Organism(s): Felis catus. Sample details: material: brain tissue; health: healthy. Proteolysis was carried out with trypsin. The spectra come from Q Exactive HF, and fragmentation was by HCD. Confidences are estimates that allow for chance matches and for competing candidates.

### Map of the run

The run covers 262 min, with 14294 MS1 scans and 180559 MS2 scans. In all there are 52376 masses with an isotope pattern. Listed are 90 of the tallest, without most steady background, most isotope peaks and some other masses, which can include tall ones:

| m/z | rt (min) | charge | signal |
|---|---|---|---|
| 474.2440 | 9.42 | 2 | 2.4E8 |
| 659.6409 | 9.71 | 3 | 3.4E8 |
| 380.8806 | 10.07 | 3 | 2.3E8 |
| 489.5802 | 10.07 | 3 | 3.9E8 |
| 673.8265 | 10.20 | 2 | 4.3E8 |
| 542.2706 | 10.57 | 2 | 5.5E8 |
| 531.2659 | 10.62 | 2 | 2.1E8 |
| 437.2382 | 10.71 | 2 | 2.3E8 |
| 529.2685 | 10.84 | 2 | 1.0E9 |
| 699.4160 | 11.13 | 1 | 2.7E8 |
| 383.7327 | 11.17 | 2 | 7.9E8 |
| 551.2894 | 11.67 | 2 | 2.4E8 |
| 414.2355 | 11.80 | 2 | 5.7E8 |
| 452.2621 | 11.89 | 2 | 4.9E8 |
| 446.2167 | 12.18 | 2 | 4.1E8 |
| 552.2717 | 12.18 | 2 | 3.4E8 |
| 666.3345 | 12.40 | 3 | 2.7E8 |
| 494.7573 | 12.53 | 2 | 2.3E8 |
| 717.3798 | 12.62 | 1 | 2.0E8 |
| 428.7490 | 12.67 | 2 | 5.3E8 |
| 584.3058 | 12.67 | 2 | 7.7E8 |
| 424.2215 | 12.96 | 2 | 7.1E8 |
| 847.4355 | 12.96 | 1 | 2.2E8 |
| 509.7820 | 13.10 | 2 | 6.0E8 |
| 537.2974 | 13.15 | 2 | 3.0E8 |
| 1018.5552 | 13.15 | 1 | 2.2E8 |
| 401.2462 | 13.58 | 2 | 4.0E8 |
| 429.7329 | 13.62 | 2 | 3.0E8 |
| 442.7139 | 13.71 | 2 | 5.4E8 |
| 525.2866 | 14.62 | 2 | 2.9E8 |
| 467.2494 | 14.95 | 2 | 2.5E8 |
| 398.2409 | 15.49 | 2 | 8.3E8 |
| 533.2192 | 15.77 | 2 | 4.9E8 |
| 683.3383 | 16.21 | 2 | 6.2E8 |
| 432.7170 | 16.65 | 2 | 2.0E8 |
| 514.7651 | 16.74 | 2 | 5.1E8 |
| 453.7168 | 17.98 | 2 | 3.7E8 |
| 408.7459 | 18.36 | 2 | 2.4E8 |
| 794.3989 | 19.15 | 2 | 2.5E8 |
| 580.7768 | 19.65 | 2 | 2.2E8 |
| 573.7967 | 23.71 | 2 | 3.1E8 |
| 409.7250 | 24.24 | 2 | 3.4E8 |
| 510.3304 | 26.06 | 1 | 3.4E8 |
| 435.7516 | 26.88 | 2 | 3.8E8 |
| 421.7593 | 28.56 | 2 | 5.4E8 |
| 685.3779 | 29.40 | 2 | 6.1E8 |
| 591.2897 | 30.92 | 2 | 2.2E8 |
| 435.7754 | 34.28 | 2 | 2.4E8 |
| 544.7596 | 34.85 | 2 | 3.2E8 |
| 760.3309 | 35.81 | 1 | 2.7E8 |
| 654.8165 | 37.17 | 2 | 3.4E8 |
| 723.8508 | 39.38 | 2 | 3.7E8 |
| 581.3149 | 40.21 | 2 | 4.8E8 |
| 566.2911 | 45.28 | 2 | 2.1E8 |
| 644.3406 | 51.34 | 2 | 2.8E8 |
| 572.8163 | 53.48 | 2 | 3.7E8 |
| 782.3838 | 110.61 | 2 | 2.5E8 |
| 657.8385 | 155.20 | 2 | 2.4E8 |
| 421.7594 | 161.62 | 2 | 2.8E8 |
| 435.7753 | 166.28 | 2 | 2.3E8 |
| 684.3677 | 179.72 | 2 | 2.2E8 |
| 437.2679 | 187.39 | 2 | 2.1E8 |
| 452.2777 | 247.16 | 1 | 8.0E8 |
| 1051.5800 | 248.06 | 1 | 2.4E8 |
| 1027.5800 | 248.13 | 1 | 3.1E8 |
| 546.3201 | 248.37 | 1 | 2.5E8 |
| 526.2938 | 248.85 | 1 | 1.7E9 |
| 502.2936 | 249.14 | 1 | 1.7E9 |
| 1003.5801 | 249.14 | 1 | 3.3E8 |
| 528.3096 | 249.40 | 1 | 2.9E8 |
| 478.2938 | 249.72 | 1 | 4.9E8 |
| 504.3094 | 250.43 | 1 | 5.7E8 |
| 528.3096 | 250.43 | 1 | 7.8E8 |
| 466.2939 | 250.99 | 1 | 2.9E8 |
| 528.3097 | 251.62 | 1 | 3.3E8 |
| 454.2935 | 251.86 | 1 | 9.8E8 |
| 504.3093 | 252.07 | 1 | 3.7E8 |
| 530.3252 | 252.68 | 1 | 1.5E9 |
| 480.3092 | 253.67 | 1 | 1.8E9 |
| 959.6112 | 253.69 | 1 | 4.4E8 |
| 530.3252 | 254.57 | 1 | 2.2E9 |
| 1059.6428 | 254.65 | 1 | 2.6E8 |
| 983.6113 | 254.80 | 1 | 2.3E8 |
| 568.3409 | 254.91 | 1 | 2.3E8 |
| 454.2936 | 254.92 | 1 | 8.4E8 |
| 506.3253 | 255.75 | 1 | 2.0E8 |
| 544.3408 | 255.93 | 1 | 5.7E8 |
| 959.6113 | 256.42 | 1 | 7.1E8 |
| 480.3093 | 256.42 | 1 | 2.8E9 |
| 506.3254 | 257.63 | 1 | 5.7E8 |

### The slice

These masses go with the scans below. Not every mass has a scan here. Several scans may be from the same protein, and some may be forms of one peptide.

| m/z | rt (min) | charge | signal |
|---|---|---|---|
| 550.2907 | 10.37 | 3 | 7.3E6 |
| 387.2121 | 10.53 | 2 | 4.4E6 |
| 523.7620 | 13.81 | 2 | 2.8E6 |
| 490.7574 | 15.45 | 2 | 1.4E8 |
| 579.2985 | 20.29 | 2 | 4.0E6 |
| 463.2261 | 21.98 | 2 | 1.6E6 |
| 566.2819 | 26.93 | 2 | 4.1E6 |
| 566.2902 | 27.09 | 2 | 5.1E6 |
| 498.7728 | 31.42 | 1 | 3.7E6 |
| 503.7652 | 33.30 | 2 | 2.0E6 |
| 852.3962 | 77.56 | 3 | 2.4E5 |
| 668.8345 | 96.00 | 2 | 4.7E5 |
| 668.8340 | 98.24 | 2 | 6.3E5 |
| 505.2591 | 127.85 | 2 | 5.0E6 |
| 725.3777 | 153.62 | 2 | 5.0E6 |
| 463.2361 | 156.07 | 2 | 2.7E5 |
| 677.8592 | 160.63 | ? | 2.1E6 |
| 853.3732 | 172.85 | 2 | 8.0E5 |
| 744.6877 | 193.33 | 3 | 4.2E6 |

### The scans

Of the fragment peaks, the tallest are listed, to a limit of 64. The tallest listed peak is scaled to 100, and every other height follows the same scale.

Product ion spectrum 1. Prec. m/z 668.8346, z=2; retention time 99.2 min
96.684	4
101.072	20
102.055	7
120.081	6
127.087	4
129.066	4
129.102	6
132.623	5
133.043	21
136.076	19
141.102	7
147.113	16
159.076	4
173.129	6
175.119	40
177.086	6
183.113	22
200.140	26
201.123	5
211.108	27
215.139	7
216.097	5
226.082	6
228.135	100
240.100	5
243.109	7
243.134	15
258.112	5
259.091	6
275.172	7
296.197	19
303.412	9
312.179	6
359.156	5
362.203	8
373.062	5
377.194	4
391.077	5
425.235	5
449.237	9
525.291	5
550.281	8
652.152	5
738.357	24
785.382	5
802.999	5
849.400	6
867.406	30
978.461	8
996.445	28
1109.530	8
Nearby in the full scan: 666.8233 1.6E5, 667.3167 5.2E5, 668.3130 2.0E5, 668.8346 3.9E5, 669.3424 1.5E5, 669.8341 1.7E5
Hits:
  LNIEESTTSSQK | 99%
Protein: IF rod domain-containing protein (INA, A0ABI7W069)
Peaks accounted for:
* 101.072 = imm(Q)
* 102.055 = imm(E)
* 129.102 = y1-H2O
* 147.113 = y1
* 200.140 = a2
* 211.108 = b2-NH3
* 215.139 = internal IE-CO
* 216.097 = internal SQ
* 228.135 = b2
* 243.134 = internal IE
* 259.091 = internal EE
* 275.172 = y2
* 362.203 = y3
* 449.237 = y4
* 550.281 = y5
* 738.357 = y7
* 849.400 = y8-H2O
* 867.406 = y8
* 996.445 = y9
* 1109.530 = y10

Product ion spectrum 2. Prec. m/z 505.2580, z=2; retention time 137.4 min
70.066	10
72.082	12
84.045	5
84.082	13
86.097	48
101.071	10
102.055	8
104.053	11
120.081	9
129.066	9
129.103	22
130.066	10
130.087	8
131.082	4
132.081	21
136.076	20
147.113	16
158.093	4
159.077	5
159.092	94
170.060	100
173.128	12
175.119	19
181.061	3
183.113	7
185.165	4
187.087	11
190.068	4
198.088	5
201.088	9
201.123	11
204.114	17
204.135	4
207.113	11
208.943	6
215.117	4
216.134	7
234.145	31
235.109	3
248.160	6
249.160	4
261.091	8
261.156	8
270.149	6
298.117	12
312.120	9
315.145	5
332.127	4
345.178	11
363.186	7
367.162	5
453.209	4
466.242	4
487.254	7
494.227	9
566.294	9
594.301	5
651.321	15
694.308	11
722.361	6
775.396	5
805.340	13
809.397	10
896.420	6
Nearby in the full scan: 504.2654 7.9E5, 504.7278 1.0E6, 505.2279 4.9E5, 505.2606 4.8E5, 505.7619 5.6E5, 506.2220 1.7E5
Hits:
  LSSAGGAGSFR | 99%
Protein: IF rod domain-containing protein (INA, A0ABI7W069)
Peaks accounted for:
* 86.097 = imm(L/I)
* 120.081 = imm(F)
* 158.093 = y1-NH3
* 173.128 = a2
* 175.119 = y1
* 183.113 = b2-H2O
* 201.123 = b2
* 270.149 = b3-H2O
* 466.242 = y4
* 594.301 = y6
* 651.321 = y7
* 722.361 = y8
* 809.397 = y9
* 896.420 = y10

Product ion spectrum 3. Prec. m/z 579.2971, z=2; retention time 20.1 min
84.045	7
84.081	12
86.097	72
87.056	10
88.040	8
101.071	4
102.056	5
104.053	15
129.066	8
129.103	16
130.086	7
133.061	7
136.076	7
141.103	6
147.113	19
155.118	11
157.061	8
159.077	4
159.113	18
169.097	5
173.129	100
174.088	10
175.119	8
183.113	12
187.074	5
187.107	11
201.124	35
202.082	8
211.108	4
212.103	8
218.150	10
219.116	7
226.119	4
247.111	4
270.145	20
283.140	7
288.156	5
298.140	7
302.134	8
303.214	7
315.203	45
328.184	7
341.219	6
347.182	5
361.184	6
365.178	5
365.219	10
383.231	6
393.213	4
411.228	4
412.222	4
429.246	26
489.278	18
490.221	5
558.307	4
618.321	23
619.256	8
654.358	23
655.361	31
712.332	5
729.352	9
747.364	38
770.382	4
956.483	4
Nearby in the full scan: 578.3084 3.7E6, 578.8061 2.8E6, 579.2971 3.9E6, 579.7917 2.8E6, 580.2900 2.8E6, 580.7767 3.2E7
Hits:
  [-17.0265]-QVSIEEGERK | 99%
Protein: RAB6A, member RAS oncogene family (RAB6A, A0ABI7YVD7)
Peaks accounted for:
* 84.045 = a1
* 84.081 = imm(K-NH3)
* 86.097 = imm(L/I)
* 101.071 = imm(Q)
* 102.056 = imm(E)
* 129.103 = y1-H2O
* 130.086 = y1-NH3
* 147.113 = y1
* 183.113 = a2
* 211.108 = b2
* 270.145 = a3
* 298.140 = b3
* 303.214 = y2
* 365.178 = y6-H2O^2+
* 383.231 = a4
* 393.213 = b4-H2O
* 411.228 = b4
* 489.278 = y4
* 618.321 = y5
* 729.352 = y6-H2O
* 747.364 = y6

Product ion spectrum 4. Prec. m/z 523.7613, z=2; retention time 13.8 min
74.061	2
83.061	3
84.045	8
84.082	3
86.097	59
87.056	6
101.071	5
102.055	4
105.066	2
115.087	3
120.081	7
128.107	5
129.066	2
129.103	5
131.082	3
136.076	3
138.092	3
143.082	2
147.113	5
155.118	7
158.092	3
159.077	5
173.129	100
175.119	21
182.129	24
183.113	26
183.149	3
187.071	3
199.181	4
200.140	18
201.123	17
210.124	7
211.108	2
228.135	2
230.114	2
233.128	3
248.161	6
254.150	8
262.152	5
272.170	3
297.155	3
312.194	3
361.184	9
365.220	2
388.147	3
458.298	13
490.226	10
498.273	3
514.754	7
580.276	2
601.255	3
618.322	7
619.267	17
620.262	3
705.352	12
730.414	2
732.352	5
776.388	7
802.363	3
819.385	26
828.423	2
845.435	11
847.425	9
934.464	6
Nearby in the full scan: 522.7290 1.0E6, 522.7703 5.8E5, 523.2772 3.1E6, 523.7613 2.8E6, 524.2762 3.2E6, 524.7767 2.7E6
Hits:
  QVSIEEGER | 99%
Protein: RAB6A, member RAS oncogene family (RAB6A, A0ABI7YVD7)
Peaks accounted for:
* 84.045 = imm(E-H2O)
* 86.097 = imm(L/I)
* 101.071 = a1
* 102.055 = imm(E)
* 158.092 = y1-NH3
* 175.119 = y1
* 200.140 = a2
* 210.124 = b2-H2O
* 211.108 = b2-NH3
* 228.135 = b2
* 297.155 = b3-H2O
* 361.184 = y3
* 490.226 = y4
* 514.754 = parent-H2O^2+
* 601.255 = y5-H2O
* 619.267 = y5
* 732.352 = y6
* 802.363 = y7-NH3
* 819.385 = y7
Probably co-isolated: LSAASGGTLDR, charge 2, m/z 524.27; its peaks: b2 201.123, y6 618.322, y7 705.352, y8 776.388, y9 847.425, y10 934.464

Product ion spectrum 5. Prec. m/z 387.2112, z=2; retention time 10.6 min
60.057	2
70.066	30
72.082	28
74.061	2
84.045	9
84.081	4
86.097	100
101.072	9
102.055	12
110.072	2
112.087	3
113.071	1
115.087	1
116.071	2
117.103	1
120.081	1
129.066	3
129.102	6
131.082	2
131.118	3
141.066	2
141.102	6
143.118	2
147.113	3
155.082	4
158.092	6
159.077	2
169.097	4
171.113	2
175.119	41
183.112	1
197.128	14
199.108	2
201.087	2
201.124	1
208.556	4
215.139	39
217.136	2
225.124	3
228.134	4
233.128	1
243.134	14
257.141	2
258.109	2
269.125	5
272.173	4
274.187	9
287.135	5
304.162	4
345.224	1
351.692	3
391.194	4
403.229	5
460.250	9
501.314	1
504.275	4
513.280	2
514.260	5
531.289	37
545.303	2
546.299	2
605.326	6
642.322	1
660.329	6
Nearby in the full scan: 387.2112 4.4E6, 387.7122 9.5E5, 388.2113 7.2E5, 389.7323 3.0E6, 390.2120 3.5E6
Hits:
  LEAGVER | 95%
Protein: Guanine nucleotide-binding protein subunit gamma (GNG10, A0ABI7WI94)
Peaks accounted for:
* 72.082 = imm(V)
* 84.045 = imm(E-H2O)
* 86.097 = imm(L/I)
* 101.072 = internal AG-CO
* 102.055 = imm(E)
* 112.087 = imm(R-NH3)
* 129.066 = internal AG
* 158.092 = y1-NH3
* 175.119 = y1
* 201.087 = internal EA
* 215.139 = a2
* 225.124 = b2-H2O
* 228.134 = internal AGV
* 243.134 = b2
* 257.141 = y5-H2O^2+
* 258.109 = internal EAG
* 287.135 = y2-NH3
* 304.162 = y2
* 403.229 = y3
* 460.250 = y4
* 513.280 = y5-H2O
* 514.260 = y5-NH3
* 531.289 = y5
* 642.322 = y6-H2O
* 660.329 = y6

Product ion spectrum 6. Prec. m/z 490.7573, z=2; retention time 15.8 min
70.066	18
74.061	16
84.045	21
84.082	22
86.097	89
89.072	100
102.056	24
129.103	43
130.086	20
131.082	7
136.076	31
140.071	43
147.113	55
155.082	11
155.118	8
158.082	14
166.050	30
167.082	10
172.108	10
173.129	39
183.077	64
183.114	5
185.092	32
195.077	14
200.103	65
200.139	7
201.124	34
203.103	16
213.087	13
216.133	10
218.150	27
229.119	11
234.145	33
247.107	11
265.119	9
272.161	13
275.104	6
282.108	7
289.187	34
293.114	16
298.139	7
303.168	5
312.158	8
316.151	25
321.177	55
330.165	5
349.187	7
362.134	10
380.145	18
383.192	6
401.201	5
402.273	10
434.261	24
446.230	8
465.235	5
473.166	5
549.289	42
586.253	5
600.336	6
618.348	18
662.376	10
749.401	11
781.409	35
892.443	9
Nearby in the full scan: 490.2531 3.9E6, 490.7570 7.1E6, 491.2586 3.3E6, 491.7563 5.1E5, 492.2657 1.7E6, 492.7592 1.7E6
Hits:
  AQYESLAAK | 80%
  AQYESIAAK | 20%
Protein: IF rod domain-containing protein (INA, A0ABI7W069)
Peaks accounted for (best match):
* 84.045 = imm(E-H2O)
* 84.082 = imm(K-NH3)
* 86.097 = imm(L/I)
* 102.056 = imm(E)
* 129.103 = y1-H2O
* 130.086 = y1-NH3
* 136.076 = imm(Y)
* 147.113 = y1
* 172.108 = a2
* 183.077 = b2-NH3
* 200.103 = b2
* 200.139 = y2-H2O
* 201.124 = y2-NH3
* 218.150 = y2
* 272.161 = y3-NH3
* 289.187 = y3
* 312.158 = internal ESL-H2O
* 330.165 = internal ESL
* 362.134 = internal YES-H2O
* 380.145 = internal YES
* 401.201 = internal ESLA
* 402.273 = y4
* 446.230 = y8-H2O^2+
* 600.336 = y6-H2O
* 618.348 = y6
* 781.409 = y7
* 892.443 = y8-NH3
Probably co-isolated: ETSLDISSK, charge 2, m/z 490.25; its peaks: y2 234.145, y3 321.177, y4 434.261, y5 549.289, y6 662.376, y7 749.401

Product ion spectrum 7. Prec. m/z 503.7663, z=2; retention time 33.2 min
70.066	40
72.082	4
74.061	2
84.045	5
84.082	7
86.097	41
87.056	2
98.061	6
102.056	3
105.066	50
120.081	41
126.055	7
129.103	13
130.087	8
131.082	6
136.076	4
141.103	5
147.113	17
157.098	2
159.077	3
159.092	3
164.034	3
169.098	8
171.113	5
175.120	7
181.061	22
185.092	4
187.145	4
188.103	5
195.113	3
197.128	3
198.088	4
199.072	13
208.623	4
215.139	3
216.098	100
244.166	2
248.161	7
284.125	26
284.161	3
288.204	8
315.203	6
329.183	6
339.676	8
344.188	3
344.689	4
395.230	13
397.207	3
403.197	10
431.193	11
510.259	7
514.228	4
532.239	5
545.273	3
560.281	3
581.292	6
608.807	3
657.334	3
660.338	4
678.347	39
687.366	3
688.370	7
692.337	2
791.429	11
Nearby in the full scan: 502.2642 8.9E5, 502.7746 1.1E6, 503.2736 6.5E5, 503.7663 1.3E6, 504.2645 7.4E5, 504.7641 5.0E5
Hits:
  SQLPADFTK | 99%
Protein: Rap guanine nucleotide exchange factor 2 (RAPGEF2, A0ABI7X5I5)
Peaks accounted for:
* 70.066 = imm(P)
* 74.061 = imm(T)
* 84.045 = imm(Q-NH3)
* 84.082 = imm(K-NH3)
* 86.097 = imm(L/I)
* 120.081 = imm(F)
* 129.103 = y1-H2O
* 130.087 = y1-NH3
* 141.103 = internal PA-CO
* 147.113 = y1
* 169.098 = internal PA
* 188.103 = a2
* 198.088 = b2-H2O
* 199.072 = b2-NH3
* 216.098 = b2
* 248.161 = y2
* 284.125 = internal PAD
* 329.183 = b3
* 339.676 = y6^2+
* 395.230 = y3
* 397.207 = internal LPAD
* 431.193 = internal PADF
* 510.259 = y4
* 532.239 = internal PADFT
* 581.292 = y5
* 660.338 = y6-H2O
* 678.347 = y6
* 791.429 = y7

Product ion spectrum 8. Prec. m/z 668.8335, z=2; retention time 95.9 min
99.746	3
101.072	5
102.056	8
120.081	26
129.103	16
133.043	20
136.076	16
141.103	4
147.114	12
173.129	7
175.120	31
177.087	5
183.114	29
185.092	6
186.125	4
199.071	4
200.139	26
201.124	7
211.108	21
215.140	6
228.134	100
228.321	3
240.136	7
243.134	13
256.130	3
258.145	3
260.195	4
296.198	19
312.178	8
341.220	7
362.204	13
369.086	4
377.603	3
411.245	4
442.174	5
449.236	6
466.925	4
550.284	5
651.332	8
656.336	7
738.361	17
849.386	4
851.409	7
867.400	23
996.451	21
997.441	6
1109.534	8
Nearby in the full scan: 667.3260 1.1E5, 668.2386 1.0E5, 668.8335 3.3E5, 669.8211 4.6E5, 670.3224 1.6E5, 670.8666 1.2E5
The same precursor as scan 1, but 3 min earlier. Shared peaks include scan 1's y1, y3, y4, y5, y7, y8, y9 and y10.
Hits:
  LNIEESTTSSQK | 99%
Protein: IF rod domain-containing protein (INA, A0ABI7W069)
Peaks accounted for:
* 101.072 = imm(Q)
* 102.056 = imm(E)
* 129.103 = y1-H2O
* 147.114 = y1
* 200.139 = a2
* 211.108 = b2-NH3
* 215.140 = internal IE-CO
* 228.134 = b2
* 243.134 = internal IE
* 258.145 = y2-NH3
* 341.220 = b3
* 362.204 = y3
* 449.236 = y4
* 550.284 = y5
* 651.332 = y6
* 738.361 = y7
* 867.400 = y8
* 996.451 = y9
* 1109.534 = y10

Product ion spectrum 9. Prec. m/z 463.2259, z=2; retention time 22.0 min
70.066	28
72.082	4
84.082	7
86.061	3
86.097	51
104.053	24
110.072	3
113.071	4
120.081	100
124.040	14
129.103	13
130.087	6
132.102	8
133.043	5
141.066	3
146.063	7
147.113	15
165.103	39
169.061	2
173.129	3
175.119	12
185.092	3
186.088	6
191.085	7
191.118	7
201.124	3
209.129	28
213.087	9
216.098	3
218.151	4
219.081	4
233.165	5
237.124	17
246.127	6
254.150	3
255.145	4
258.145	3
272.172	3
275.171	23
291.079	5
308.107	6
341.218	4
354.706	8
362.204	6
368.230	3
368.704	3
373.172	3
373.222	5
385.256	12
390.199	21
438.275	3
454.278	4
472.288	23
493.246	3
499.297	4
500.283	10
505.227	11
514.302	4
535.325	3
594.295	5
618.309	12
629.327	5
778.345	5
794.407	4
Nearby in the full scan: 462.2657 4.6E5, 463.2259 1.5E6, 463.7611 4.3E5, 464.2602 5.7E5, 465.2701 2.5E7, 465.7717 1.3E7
Hits:
  MSLTMSQK | 99%
Protein: NADH-ubiquinone oxidoreductase chain 5 (MT-ND5, P48921)
Peaks accounted for:
* 84.082 = imm(K-NH3)
* 86.097 = imm(L/I)
* 104.053 = imm(M)
* 129.103 = y1-H2O
* 130.087 = y1-NH3
* 147.113 = y1
* 191.085 = a2
* 219.081 = b2
* 258.145 = y2-NH3
* 275.171 = y2
* 362.204 = y3
* 493.246 = y4
* 594.295 = y5
* 794.407 = y7

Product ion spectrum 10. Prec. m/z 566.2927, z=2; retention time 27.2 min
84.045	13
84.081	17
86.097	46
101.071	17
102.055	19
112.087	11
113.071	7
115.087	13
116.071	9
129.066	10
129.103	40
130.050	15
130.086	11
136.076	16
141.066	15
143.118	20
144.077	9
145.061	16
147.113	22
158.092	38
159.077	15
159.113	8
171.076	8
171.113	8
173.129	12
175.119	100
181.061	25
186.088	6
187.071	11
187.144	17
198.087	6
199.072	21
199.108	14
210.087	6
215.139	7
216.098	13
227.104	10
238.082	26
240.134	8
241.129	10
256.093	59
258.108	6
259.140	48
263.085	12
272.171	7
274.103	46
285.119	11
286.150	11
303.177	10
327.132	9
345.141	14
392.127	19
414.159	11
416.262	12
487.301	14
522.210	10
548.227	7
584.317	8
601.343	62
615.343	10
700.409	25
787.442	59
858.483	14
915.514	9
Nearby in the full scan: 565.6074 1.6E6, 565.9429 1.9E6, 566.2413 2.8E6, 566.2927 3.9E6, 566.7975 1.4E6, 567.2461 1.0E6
Hits:
  [+42.0106]-SSGASVNALQR | 99%
Protein: Guanine nucleotide-binding protein subunit gamma (GNG10, A0ABI7WI94)
Peaks accounted for:
* 84.045 = imm(Q-NH3)
* 86.097 = imm(L/I)
* 101.071 = imm(Q)
* 102.055 = a1
* 112.087 = imm(R-NH3)
* 129.066 = internal GA
* 130.050 = b1
* 141.066 = internal AS-H2O
* 145.061 = internal SG
* 158.092 = y1-NH3
* 159.077 = internal AS
* 175.119 = y1
* 186.088 = internal NA
* 198.087 = internal SGA-H2O
* 199.072 = b2-H2O
* 216.098 = internal SGA
* 256.093 = b3-H2O
* 274.103 = b3
* 286.150 = y2-NH3
* 303.177 = y2
* 327.132 = b4-H2O
* 345.141 = b4
* 414.159 = b5-H2O
* 416.262 = y3
* 487.301 = y4
* 584.317 = y5-NH3
* 601.343 = y5
* 700.409 = y6
* 787.442 = y7
* 858.483 = y8

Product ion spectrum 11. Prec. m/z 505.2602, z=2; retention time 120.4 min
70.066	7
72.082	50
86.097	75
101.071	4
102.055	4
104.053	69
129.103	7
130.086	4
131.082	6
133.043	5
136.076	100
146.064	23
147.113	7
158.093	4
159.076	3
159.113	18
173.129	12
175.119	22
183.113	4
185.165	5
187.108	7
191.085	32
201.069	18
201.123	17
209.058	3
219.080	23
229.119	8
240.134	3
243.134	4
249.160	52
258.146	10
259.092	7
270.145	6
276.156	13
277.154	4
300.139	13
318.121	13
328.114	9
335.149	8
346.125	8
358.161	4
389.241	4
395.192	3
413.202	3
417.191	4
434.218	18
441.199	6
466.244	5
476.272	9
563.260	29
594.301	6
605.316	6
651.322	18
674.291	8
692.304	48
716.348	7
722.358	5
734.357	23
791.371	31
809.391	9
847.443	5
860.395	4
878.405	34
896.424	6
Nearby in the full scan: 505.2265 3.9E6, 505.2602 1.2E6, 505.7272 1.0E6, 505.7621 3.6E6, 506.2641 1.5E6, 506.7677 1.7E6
The same precursor as scan 2, but 17 min earlier. The peaks in common include scan 2's b2, y1, y4, y6, y7, y8, y9 and y10.
Hits:
  LSSAGGAGSFR | 99%
Protein: IF rod domain-containing protein (INA, A0ABI7W069)
Peaks accounted for:
* 86.097 = imm(L/I)
* 158.093 = y1-NH3
* 173.129 = a2
* 175.119 = y1
* 183.113 = b2-H2O
* 201.123 = b2
* 270.145 = b3-H2O
* 466.244 = y4
* 594.301 = y6
* 651.322 = y7
* 722.358 = y8
* 809.391 = y9
* 878.405 = y10-H2O
* 896.424 = y10
Probably co-isolated: YIEESIEK, charge 2, m/z 505.76; its peaks: y1 147.113, y2 276.156, b2 277.154, y3 389.241, y4 476.272, y5 605.316, y6 734.357, y7 847.443

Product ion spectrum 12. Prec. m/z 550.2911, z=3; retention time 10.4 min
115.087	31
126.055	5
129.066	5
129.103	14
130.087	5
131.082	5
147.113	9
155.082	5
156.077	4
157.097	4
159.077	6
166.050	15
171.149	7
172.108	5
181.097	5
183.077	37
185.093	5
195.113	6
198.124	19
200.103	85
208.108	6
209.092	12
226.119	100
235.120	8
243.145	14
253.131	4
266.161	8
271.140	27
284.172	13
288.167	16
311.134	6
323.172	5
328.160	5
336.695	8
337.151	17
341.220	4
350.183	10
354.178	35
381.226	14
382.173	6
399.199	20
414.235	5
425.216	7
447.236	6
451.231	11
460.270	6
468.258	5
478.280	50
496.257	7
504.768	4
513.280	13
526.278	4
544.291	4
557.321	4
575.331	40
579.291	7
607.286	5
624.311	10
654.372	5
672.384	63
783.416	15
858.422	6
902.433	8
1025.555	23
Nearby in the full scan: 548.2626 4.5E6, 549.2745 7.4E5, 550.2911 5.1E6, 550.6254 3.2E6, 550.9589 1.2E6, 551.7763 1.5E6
Hits:
  AQAQPQPQQPPPPHK | 99%
Protein: Rap guanine nucleotide exchange factor 2 (RAPGEF2, A0ABI7X5I5)
Peaks accounted for:
* 129.103 = y1-H2O
* 130.087 = y1-NH3
* 147.113 = y1
* 172.108 = a2
* 183.077 = b2-NH3
* 195.113 = internal PP
* 198.124 = internal QP-CO
* 200.103 = b2
* 226.119 = internal QP
* 235.120 = internal PH
* 243.145 = a3
* 253.131 = b3-H2O
* 266.161 = y2-H2O
* 271.140 = b3
* 284.172 = y2
* 288.167 = y5^2+
* 323.172 = internal PQP
* 328.160 = internal QAQ
* 336.695 = y6^2+
* 354.178 = internal QPQ
* 381.226 = y3
* 382.173 = b4-NH3
* 399.199 = b4
* 425.216 = internal QAQP
* 451.231 = internal QPQP
* 460.270 = y4-H2O
* 468.258 = a5
* 478.280 = y4
* 496.257 = b5
* 504.768 = y9-NH3^2+
* 513.280 = y9^2+
* 526.278 = internal PPPPH
* 544.291 = parent-H2O^3+
* 575.331 = y5
* 579.291 = internal PQPQQ
* 607.286 = b6-NH3
* 624.311 = b6
* 672.384 = y6
* 783.416 = y7-NH3
* 1025.555 = y9

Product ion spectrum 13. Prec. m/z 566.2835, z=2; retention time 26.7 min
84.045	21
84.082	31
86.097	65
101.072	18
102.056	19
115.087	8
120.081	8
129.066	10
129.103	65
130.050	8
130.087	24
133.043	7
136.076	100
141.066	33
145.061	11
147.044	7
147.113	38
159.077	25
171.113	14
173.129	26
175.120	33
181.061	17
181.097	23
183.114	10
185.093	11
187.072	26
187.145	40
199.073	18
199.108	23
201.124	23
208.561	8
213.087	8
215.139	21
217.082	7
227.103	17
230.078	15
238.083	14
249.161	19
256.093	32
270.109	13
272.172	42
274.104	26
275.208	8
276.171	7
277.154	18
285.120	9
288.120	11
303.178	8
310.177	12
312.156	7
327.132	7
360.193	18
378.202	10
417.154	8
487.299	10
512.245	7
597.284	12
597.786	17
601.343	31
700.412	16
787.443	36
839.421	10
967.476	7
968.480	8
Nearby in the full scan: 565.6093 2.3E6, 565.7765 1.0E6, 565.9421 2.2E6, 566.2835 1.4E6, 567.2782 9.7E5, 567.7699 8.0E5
The same precursor as scan 10. Recurring here: scan 10's b1, b3, y1, y2, y4, y5, y6 and y7.
Hits:
  [+42.0106]-SSGASVNALQR | 90%
Protein: Guanine nucleotide-binding protein subunit gamma (GNG10, A0ABI7WI94)
Peaks accounted for:
* 84.045 = imm(Q-NH3)
* 86.097 = imm(L/I)
* 101.072 = imm(Q)
* 102.056 = a1
* 130.050 = b1
* 175.120 = y1
* 199.073 = b2-H2O
* 217.082 = b2
* 256.093 = b3-H2O
* 274.104 = b3
* 303.178 = y2
* 327.132 = b4-H2O
* 487.299 = y4
* 601.343 = y5
* 700.412 = y6
* 787.443 = y7

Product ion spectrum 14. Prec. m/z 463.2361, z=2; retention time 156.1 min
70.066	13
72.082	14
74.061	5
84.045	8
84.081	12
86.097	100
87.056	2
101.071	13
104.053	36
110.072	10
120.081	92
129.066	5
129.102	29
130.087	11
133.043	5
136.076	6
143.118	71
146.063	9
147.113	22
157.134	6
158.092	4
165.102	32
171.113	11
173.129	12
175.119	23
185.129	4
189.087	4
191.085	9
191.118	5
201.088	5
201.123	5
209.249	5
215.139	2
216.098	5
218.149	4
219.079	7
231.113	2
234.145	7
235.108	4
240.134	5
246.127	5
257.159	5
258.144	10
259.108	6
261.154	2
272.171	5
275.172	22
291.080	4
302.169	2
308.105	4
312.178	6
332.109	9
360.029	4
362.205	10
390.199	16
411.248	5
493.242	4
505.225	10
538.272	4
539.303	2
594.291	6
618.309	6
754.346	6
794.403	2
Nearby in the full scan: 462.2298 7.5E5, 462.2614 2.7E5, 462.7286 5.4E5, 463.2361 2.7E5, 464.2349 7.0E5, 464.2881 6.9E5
The same precursor as scan 9, but 134 min later. Shared peaks include scan 9's b2, y1, y2, y3, y4, y5 and y7.
Hits:
  MSLTMSQK | 90%
Protein: NADH-ubiquinone oxidoreductase chain 5 (MT-ND5, P48921)
Peaks accounted for:
* 74.061 = imm(T)
* 84.045 = imm(Q-NH3)
* 84.081 = imm(K-NH3)
* 86.097 = imm(L/I)
* 101.071 = imm(Q)
* 104.053 = imm(M)
* 129.102 = y1-H2O
* 130.087 = y1-NH3
* 147.113 = y1
* 191.085 = a2
* 219.079 = b2
* 257.159 = y2-H2O
* 258.144 = y2-NH3
* 275.172 = y2
* 302.169 = internal SLT
* 362.205 = y3
* 493.242 = y4
* 594.291 = y5
* 794.403 = y7

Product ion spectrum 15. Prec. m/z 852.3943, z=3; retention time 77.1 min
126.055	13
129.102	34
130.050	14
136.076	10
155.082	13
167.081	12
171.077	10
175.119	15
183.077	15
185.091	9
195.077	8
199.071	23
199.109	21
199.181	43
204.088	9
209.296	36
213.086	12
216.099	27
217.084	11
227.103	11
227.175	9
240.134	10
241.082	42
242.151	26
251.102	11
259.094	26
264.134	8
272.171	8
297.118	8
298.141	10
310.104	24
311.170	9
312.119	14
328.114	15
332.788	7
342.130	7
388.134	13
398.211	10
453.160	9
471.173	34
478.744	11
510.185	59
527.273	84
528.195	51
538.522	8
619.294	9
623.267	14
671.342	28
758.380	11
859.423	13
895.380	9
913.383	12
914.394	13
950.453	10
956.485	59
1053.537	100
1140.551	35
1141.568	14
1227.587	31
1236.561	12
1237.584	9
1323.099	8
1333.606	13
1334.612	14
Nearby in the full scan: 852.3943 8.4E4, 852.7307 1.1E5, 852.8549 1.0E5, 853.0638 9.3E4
Hits:
  [-17.0265]-QAEDTISNASSQLSSPPTSPQSSPR | 99%
Protein: Rap guanine nucleotide exchange factor 2 (RAPGEF2, A0ABI7X5I5)
Peaks accounted for:
* 155.082 = a2
* 167.081 = internal SP-H2O
* 175.119 = y1
* 183.077 = b2
* 185.091 = internal SP
* 199.071 = internal DT-H2O
* 199.109 = internal PT
* 216.099 = internal SQ
* 217.084 = internal DT
* 242.151 = internal QL
* 272.171 = y2
* 312.119 = b3
* 478.744 = y9^2+
* 510.185 = b5-H2O
* 527.273 = y10^2+
* 528.195 = b5
* 623.267 = b6-H2O
* 671.342 = y6
* 758.380 = y7
* 859.423 = y8
* 895.380 = b9-H2O
* 913.383 = b9
* 914.394 = b9 isotope
* 956.485 = y9
* 1053.537 = y10
* 1140.551 = y11
* 1227.587 = y12

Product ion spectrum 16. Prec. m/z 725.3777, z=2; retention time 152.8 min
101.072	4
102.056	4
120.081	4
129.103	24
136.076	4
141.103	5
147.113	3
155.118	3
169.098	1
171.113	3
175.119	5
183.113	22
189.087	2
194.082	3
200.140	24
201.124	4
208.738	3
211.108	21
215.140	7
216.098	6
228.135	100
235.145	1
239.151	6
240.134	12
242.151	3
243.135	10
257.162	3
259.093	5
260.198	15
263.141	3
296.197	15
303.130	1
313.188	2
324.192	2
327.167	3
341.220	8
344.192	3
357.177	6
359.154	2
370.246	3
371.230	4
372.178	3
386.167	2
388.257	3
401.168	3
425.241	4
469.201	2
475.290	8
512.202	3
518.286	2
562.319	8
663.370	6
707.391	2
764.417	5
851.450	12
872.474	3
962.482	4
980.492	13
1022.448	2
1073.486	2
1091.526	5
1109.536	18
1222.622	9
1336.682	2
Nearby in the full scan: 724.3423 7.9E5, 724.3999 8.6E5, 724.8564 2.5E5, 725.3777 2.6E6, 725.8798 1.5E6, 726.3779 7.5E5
Compared with scan 1, this peptide measures about 113.09 Da heavier. Recurring here: that scan's b2. Moved by the same mass: that scan's y1 to 260.198 (y2 here), y2 to 388.257 (y3 here), y3 to 475.290 (y4 here), y4 to 562.319 (y5 here), y5 to 663.370 (y6 here).
Hits:
  LNIEESTTSSQKI | 99%
Protein: IF rod domain-containing protein (INA, A0ABI7W069)
Peaks accounted for:
* 101.072 = imm(Q)
* 102.056 = imm(E)
* 189.087 = internal ST
* 200.140 = a2
* 211.108 = b2-NH3
* 215.140 = internal IE-CO
* 216.098 = internal SQ
* 228.135 = b2
* 243.135 = internal IE
* 257.162 = internal QK
* 259.093 = internal EE
* 260.198 = y2
* 303.130 = internal SSQ
* 324.192 = b3-NH3
* 341.220 = b3
* 344.192 = internal SQK
* 357.177 = internal NIE
* 370.246 = y3-H2O
* 371.230 = y3-NH3
* 372.178 = internal IEE
* 388.257 = y3
* 475.290 = y4
* 562.319 = y5
* 663.370 = y6
* 764.417 = y7
* 851.450 = y8
* 962.482 = y9-H2O
* 980.492 = y9
* 1091.526 = y10-H2O
* 1109.536 = y10
* 1222.622 = y11

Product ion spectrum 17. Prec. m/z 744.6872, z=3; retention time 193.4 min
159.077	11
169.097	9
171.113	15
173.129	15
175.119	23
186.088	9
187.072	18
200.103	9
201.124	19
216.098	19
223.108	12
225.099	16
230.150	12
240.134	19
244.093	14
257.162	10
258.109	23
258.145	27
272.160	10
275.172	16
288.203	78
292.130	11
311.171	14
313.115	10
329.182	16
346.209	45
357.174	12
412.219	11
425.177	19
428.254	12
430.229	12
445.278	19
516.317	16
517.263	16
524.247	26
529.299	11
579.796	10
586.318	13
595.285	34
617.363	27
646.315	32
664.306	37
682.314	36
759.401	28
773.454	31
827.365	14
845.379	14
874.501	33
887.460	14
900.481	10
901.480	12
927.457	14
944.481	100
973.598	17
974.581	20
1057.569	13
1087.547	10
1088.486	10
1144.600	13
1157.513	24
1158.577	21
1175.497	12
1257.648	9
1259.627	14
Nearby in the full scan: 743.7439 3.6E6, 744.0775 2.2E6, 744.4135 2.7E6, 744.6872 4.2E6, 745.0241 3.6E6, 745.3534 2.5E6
Hits:
  HSAEVASYQDSIGQLENDLR | 99%
Protein: IF rod domain-containing protein (INA, A0ABI7W069)
Peaks accounted for:
* 159.077 = internal SA
* 171.113 = internal VA
* 173.129 = internal SI-CO
* 175.119 = y1
* 186.088 = internal GQ
* 201.124 = internal SI
* 216.098 = internal QD-CO
* 225.099 = b2
* 240.134 = internal VAS-H2O
* 244.093 = internal QD
* 258.145 = internal VAS
* 288.203 = y2
* 292.130 = internal YQ
* 425.177 = b4
* 524.247 = b5
* 595.285 = b6
* 646.315 = y5
* 664.306 = b7-H2O
* 682.314 = b7
* 759.401 = y6
* 827.365 = b8-H2O
* 845.379 = b8
* 887.460 = y7
* 927.457 = y8-NH3
* 944.481 = y8
* 1057.569 = y9
* 1144.600 = y10
* 1175.497 = b11
* 1259.627 = y11
Probably co-isolated: TKEQVTNVGEAVVTGVTAVAQK, charge 3, m/z 743.74; its peaks: b2 230.150, y2 275.172, y3 346.209, y4 445.278, y5 516.317, b5 586.318, y6 617.363, y8 773.454, y9 874.501, b8 900.481

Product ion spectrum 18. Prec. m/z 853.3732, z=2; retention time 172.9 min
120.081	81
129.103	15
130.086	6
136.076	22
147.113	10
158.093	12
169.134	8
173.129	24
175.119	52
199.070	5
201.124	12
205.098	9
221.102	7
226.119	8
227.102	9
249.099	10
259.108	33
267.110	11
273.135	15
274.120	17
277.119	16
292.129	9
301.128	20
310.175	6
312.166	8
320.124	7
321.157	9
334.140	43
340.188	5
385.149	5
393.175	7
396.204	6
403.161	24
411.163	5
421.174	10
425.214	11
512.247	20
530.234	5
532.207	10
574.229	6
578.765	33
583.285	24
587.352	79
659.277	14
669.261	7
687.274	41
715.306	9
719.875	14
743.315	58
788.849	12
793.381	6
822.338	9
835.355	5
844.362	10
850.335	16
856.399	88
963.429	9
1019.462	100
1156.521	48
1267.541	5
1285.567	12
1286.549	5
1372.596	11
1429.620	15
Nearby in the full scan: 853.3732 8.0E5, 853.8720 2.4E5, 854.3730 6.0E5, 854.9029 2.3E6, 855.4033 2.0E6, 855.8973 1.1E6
Hits:
  [+42.0106]-SFGSEHYLC[+57.0215]ASSYR | 99%
Protein: IF rod domain-containing protein (INA, A0ABI7W069)
Peaks accounted for:
* 120.081 = imm(F)
* 136.076 = imm(Y)
* 158.093 = y1-NH3
* 175.119 = y1
* 205.098 = internal FG
* 249.099 = internal EH-H2O
* 259.108 = b2-H2O
* 267.110 = internal EH
* 273.135 = internal HY-CO
* 274.120 = internal LC[+57.0215]
* 277.119 = b2
* 292.129 = internal FGS
* 301.128 = internal HY
* 321.157 = y2-NH3
* 334.140 = b3
* 393.175 = a4
* 403.161 = b4-H2O
* 411.163 = internal GSEH
* 421.174 = b4
* 425.214 = y3
* 512.247 = y4
* 532.207 = b5-H2O
* 578.765 = y9^2+
* 583.285 = y5
* 659.277 = a6
* 669.261 = b6-H2O
* 687.274 = b6
* 715.306 = y12^2+
* 743.315 = y6
* 788.849 = y13^2+
* 822.338 = a7
* 844.362 = parent-H2O^2+
* 850.335 = b7
* 856.399 = y7
* 963.429 = b8
* 1019.462 = y8
* 1156.521 = y9
* 1285.567 = y10
* 1372.596 = y11
* 1429.620 = y12

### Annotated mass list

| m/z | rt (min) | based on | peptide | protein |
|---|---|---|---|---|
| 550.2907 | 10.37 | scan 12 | AQAQPQPQQPPPPHK | RAPGEF2 |
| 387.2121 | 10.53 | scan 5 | LEAGVER | GNG10 |
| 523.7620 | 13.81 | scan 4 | QVSIEEGER | RAB6A |
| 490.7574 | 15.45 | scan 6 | AQYESLAAK (I or L uncertain) | INA |
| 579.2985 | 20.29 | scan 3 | [-17.0265]-QVSIEEGERK | RAB6A |
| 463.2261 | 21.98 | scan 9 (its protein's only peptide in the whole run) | MSLTMSQK | MT-ND5 (rests on one peptide) |
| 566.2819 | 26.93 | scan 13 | [+42.0106]-SSGASVNALQR | GNG10 |
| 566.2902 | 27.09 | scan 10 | [+42.0106]-SSGASVNALQR | GNG10 |
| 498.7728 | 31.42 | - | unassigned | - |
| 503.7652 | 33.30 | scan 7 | SQLPADFTK | RAPGEF2 |
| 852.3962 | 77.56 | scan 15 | [-17.0265]-QAEDTISNASSQLSSPPTSPQSSPR | RAPGEF2 |
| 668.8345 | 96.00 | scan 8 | LNIEESTTSSQK | INA |
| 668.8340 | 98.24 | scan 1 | LNIEESTTSSQK | INA |
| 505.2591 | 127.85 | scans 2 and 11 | LSSAGGAGSFR | INA |
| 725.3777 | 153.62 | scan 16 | LNIEESTTSSQKI | INA |
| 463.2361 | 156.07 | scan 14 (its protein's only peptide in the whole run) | MSLTMSQK | MT-ND5 (rests on one peptide) |
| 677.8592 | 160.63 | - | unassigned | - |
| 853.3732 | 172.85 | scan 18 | [+42.0106]-SFGSEHYLC[+57.0215]ASSYR | INA |
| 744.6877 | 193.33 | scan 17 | HSAEVASYQDSIGQLENDLR | INA |

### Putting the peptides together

- Scans 1, 2, 6, 8, 11, 16, 17 and 18: 6 peptides of IF rod domain-containing protein (INA, A0ABI7W069). These scans cover residues 2-15, 28-38, 269-277, 346-365 and 487-499 of its 499 residues.
- Scans 3 and 4: 2 peptides of RAB6A, member RAS oncogene family (RAB6A, A0ABI7YVD7). These scans cover residues 135-144 of its 208 residues.
- Scans 5, 10 and 13: 2 peptides of Guanine nucleotide-binding protein subunit gamma (GNG10, A0ABI7WI94). These scans cover residues 2-12 and 19-25 of its 68 residues.
- Scans 7, 12 and 15: 3 peptides of Rap guanine nucleotide exchange factor 2 (RAPGEF2, A0ABI7X5I5). These scans cover residues 180-188, 1195-1209 and 1262-1286 of its 1700 residues.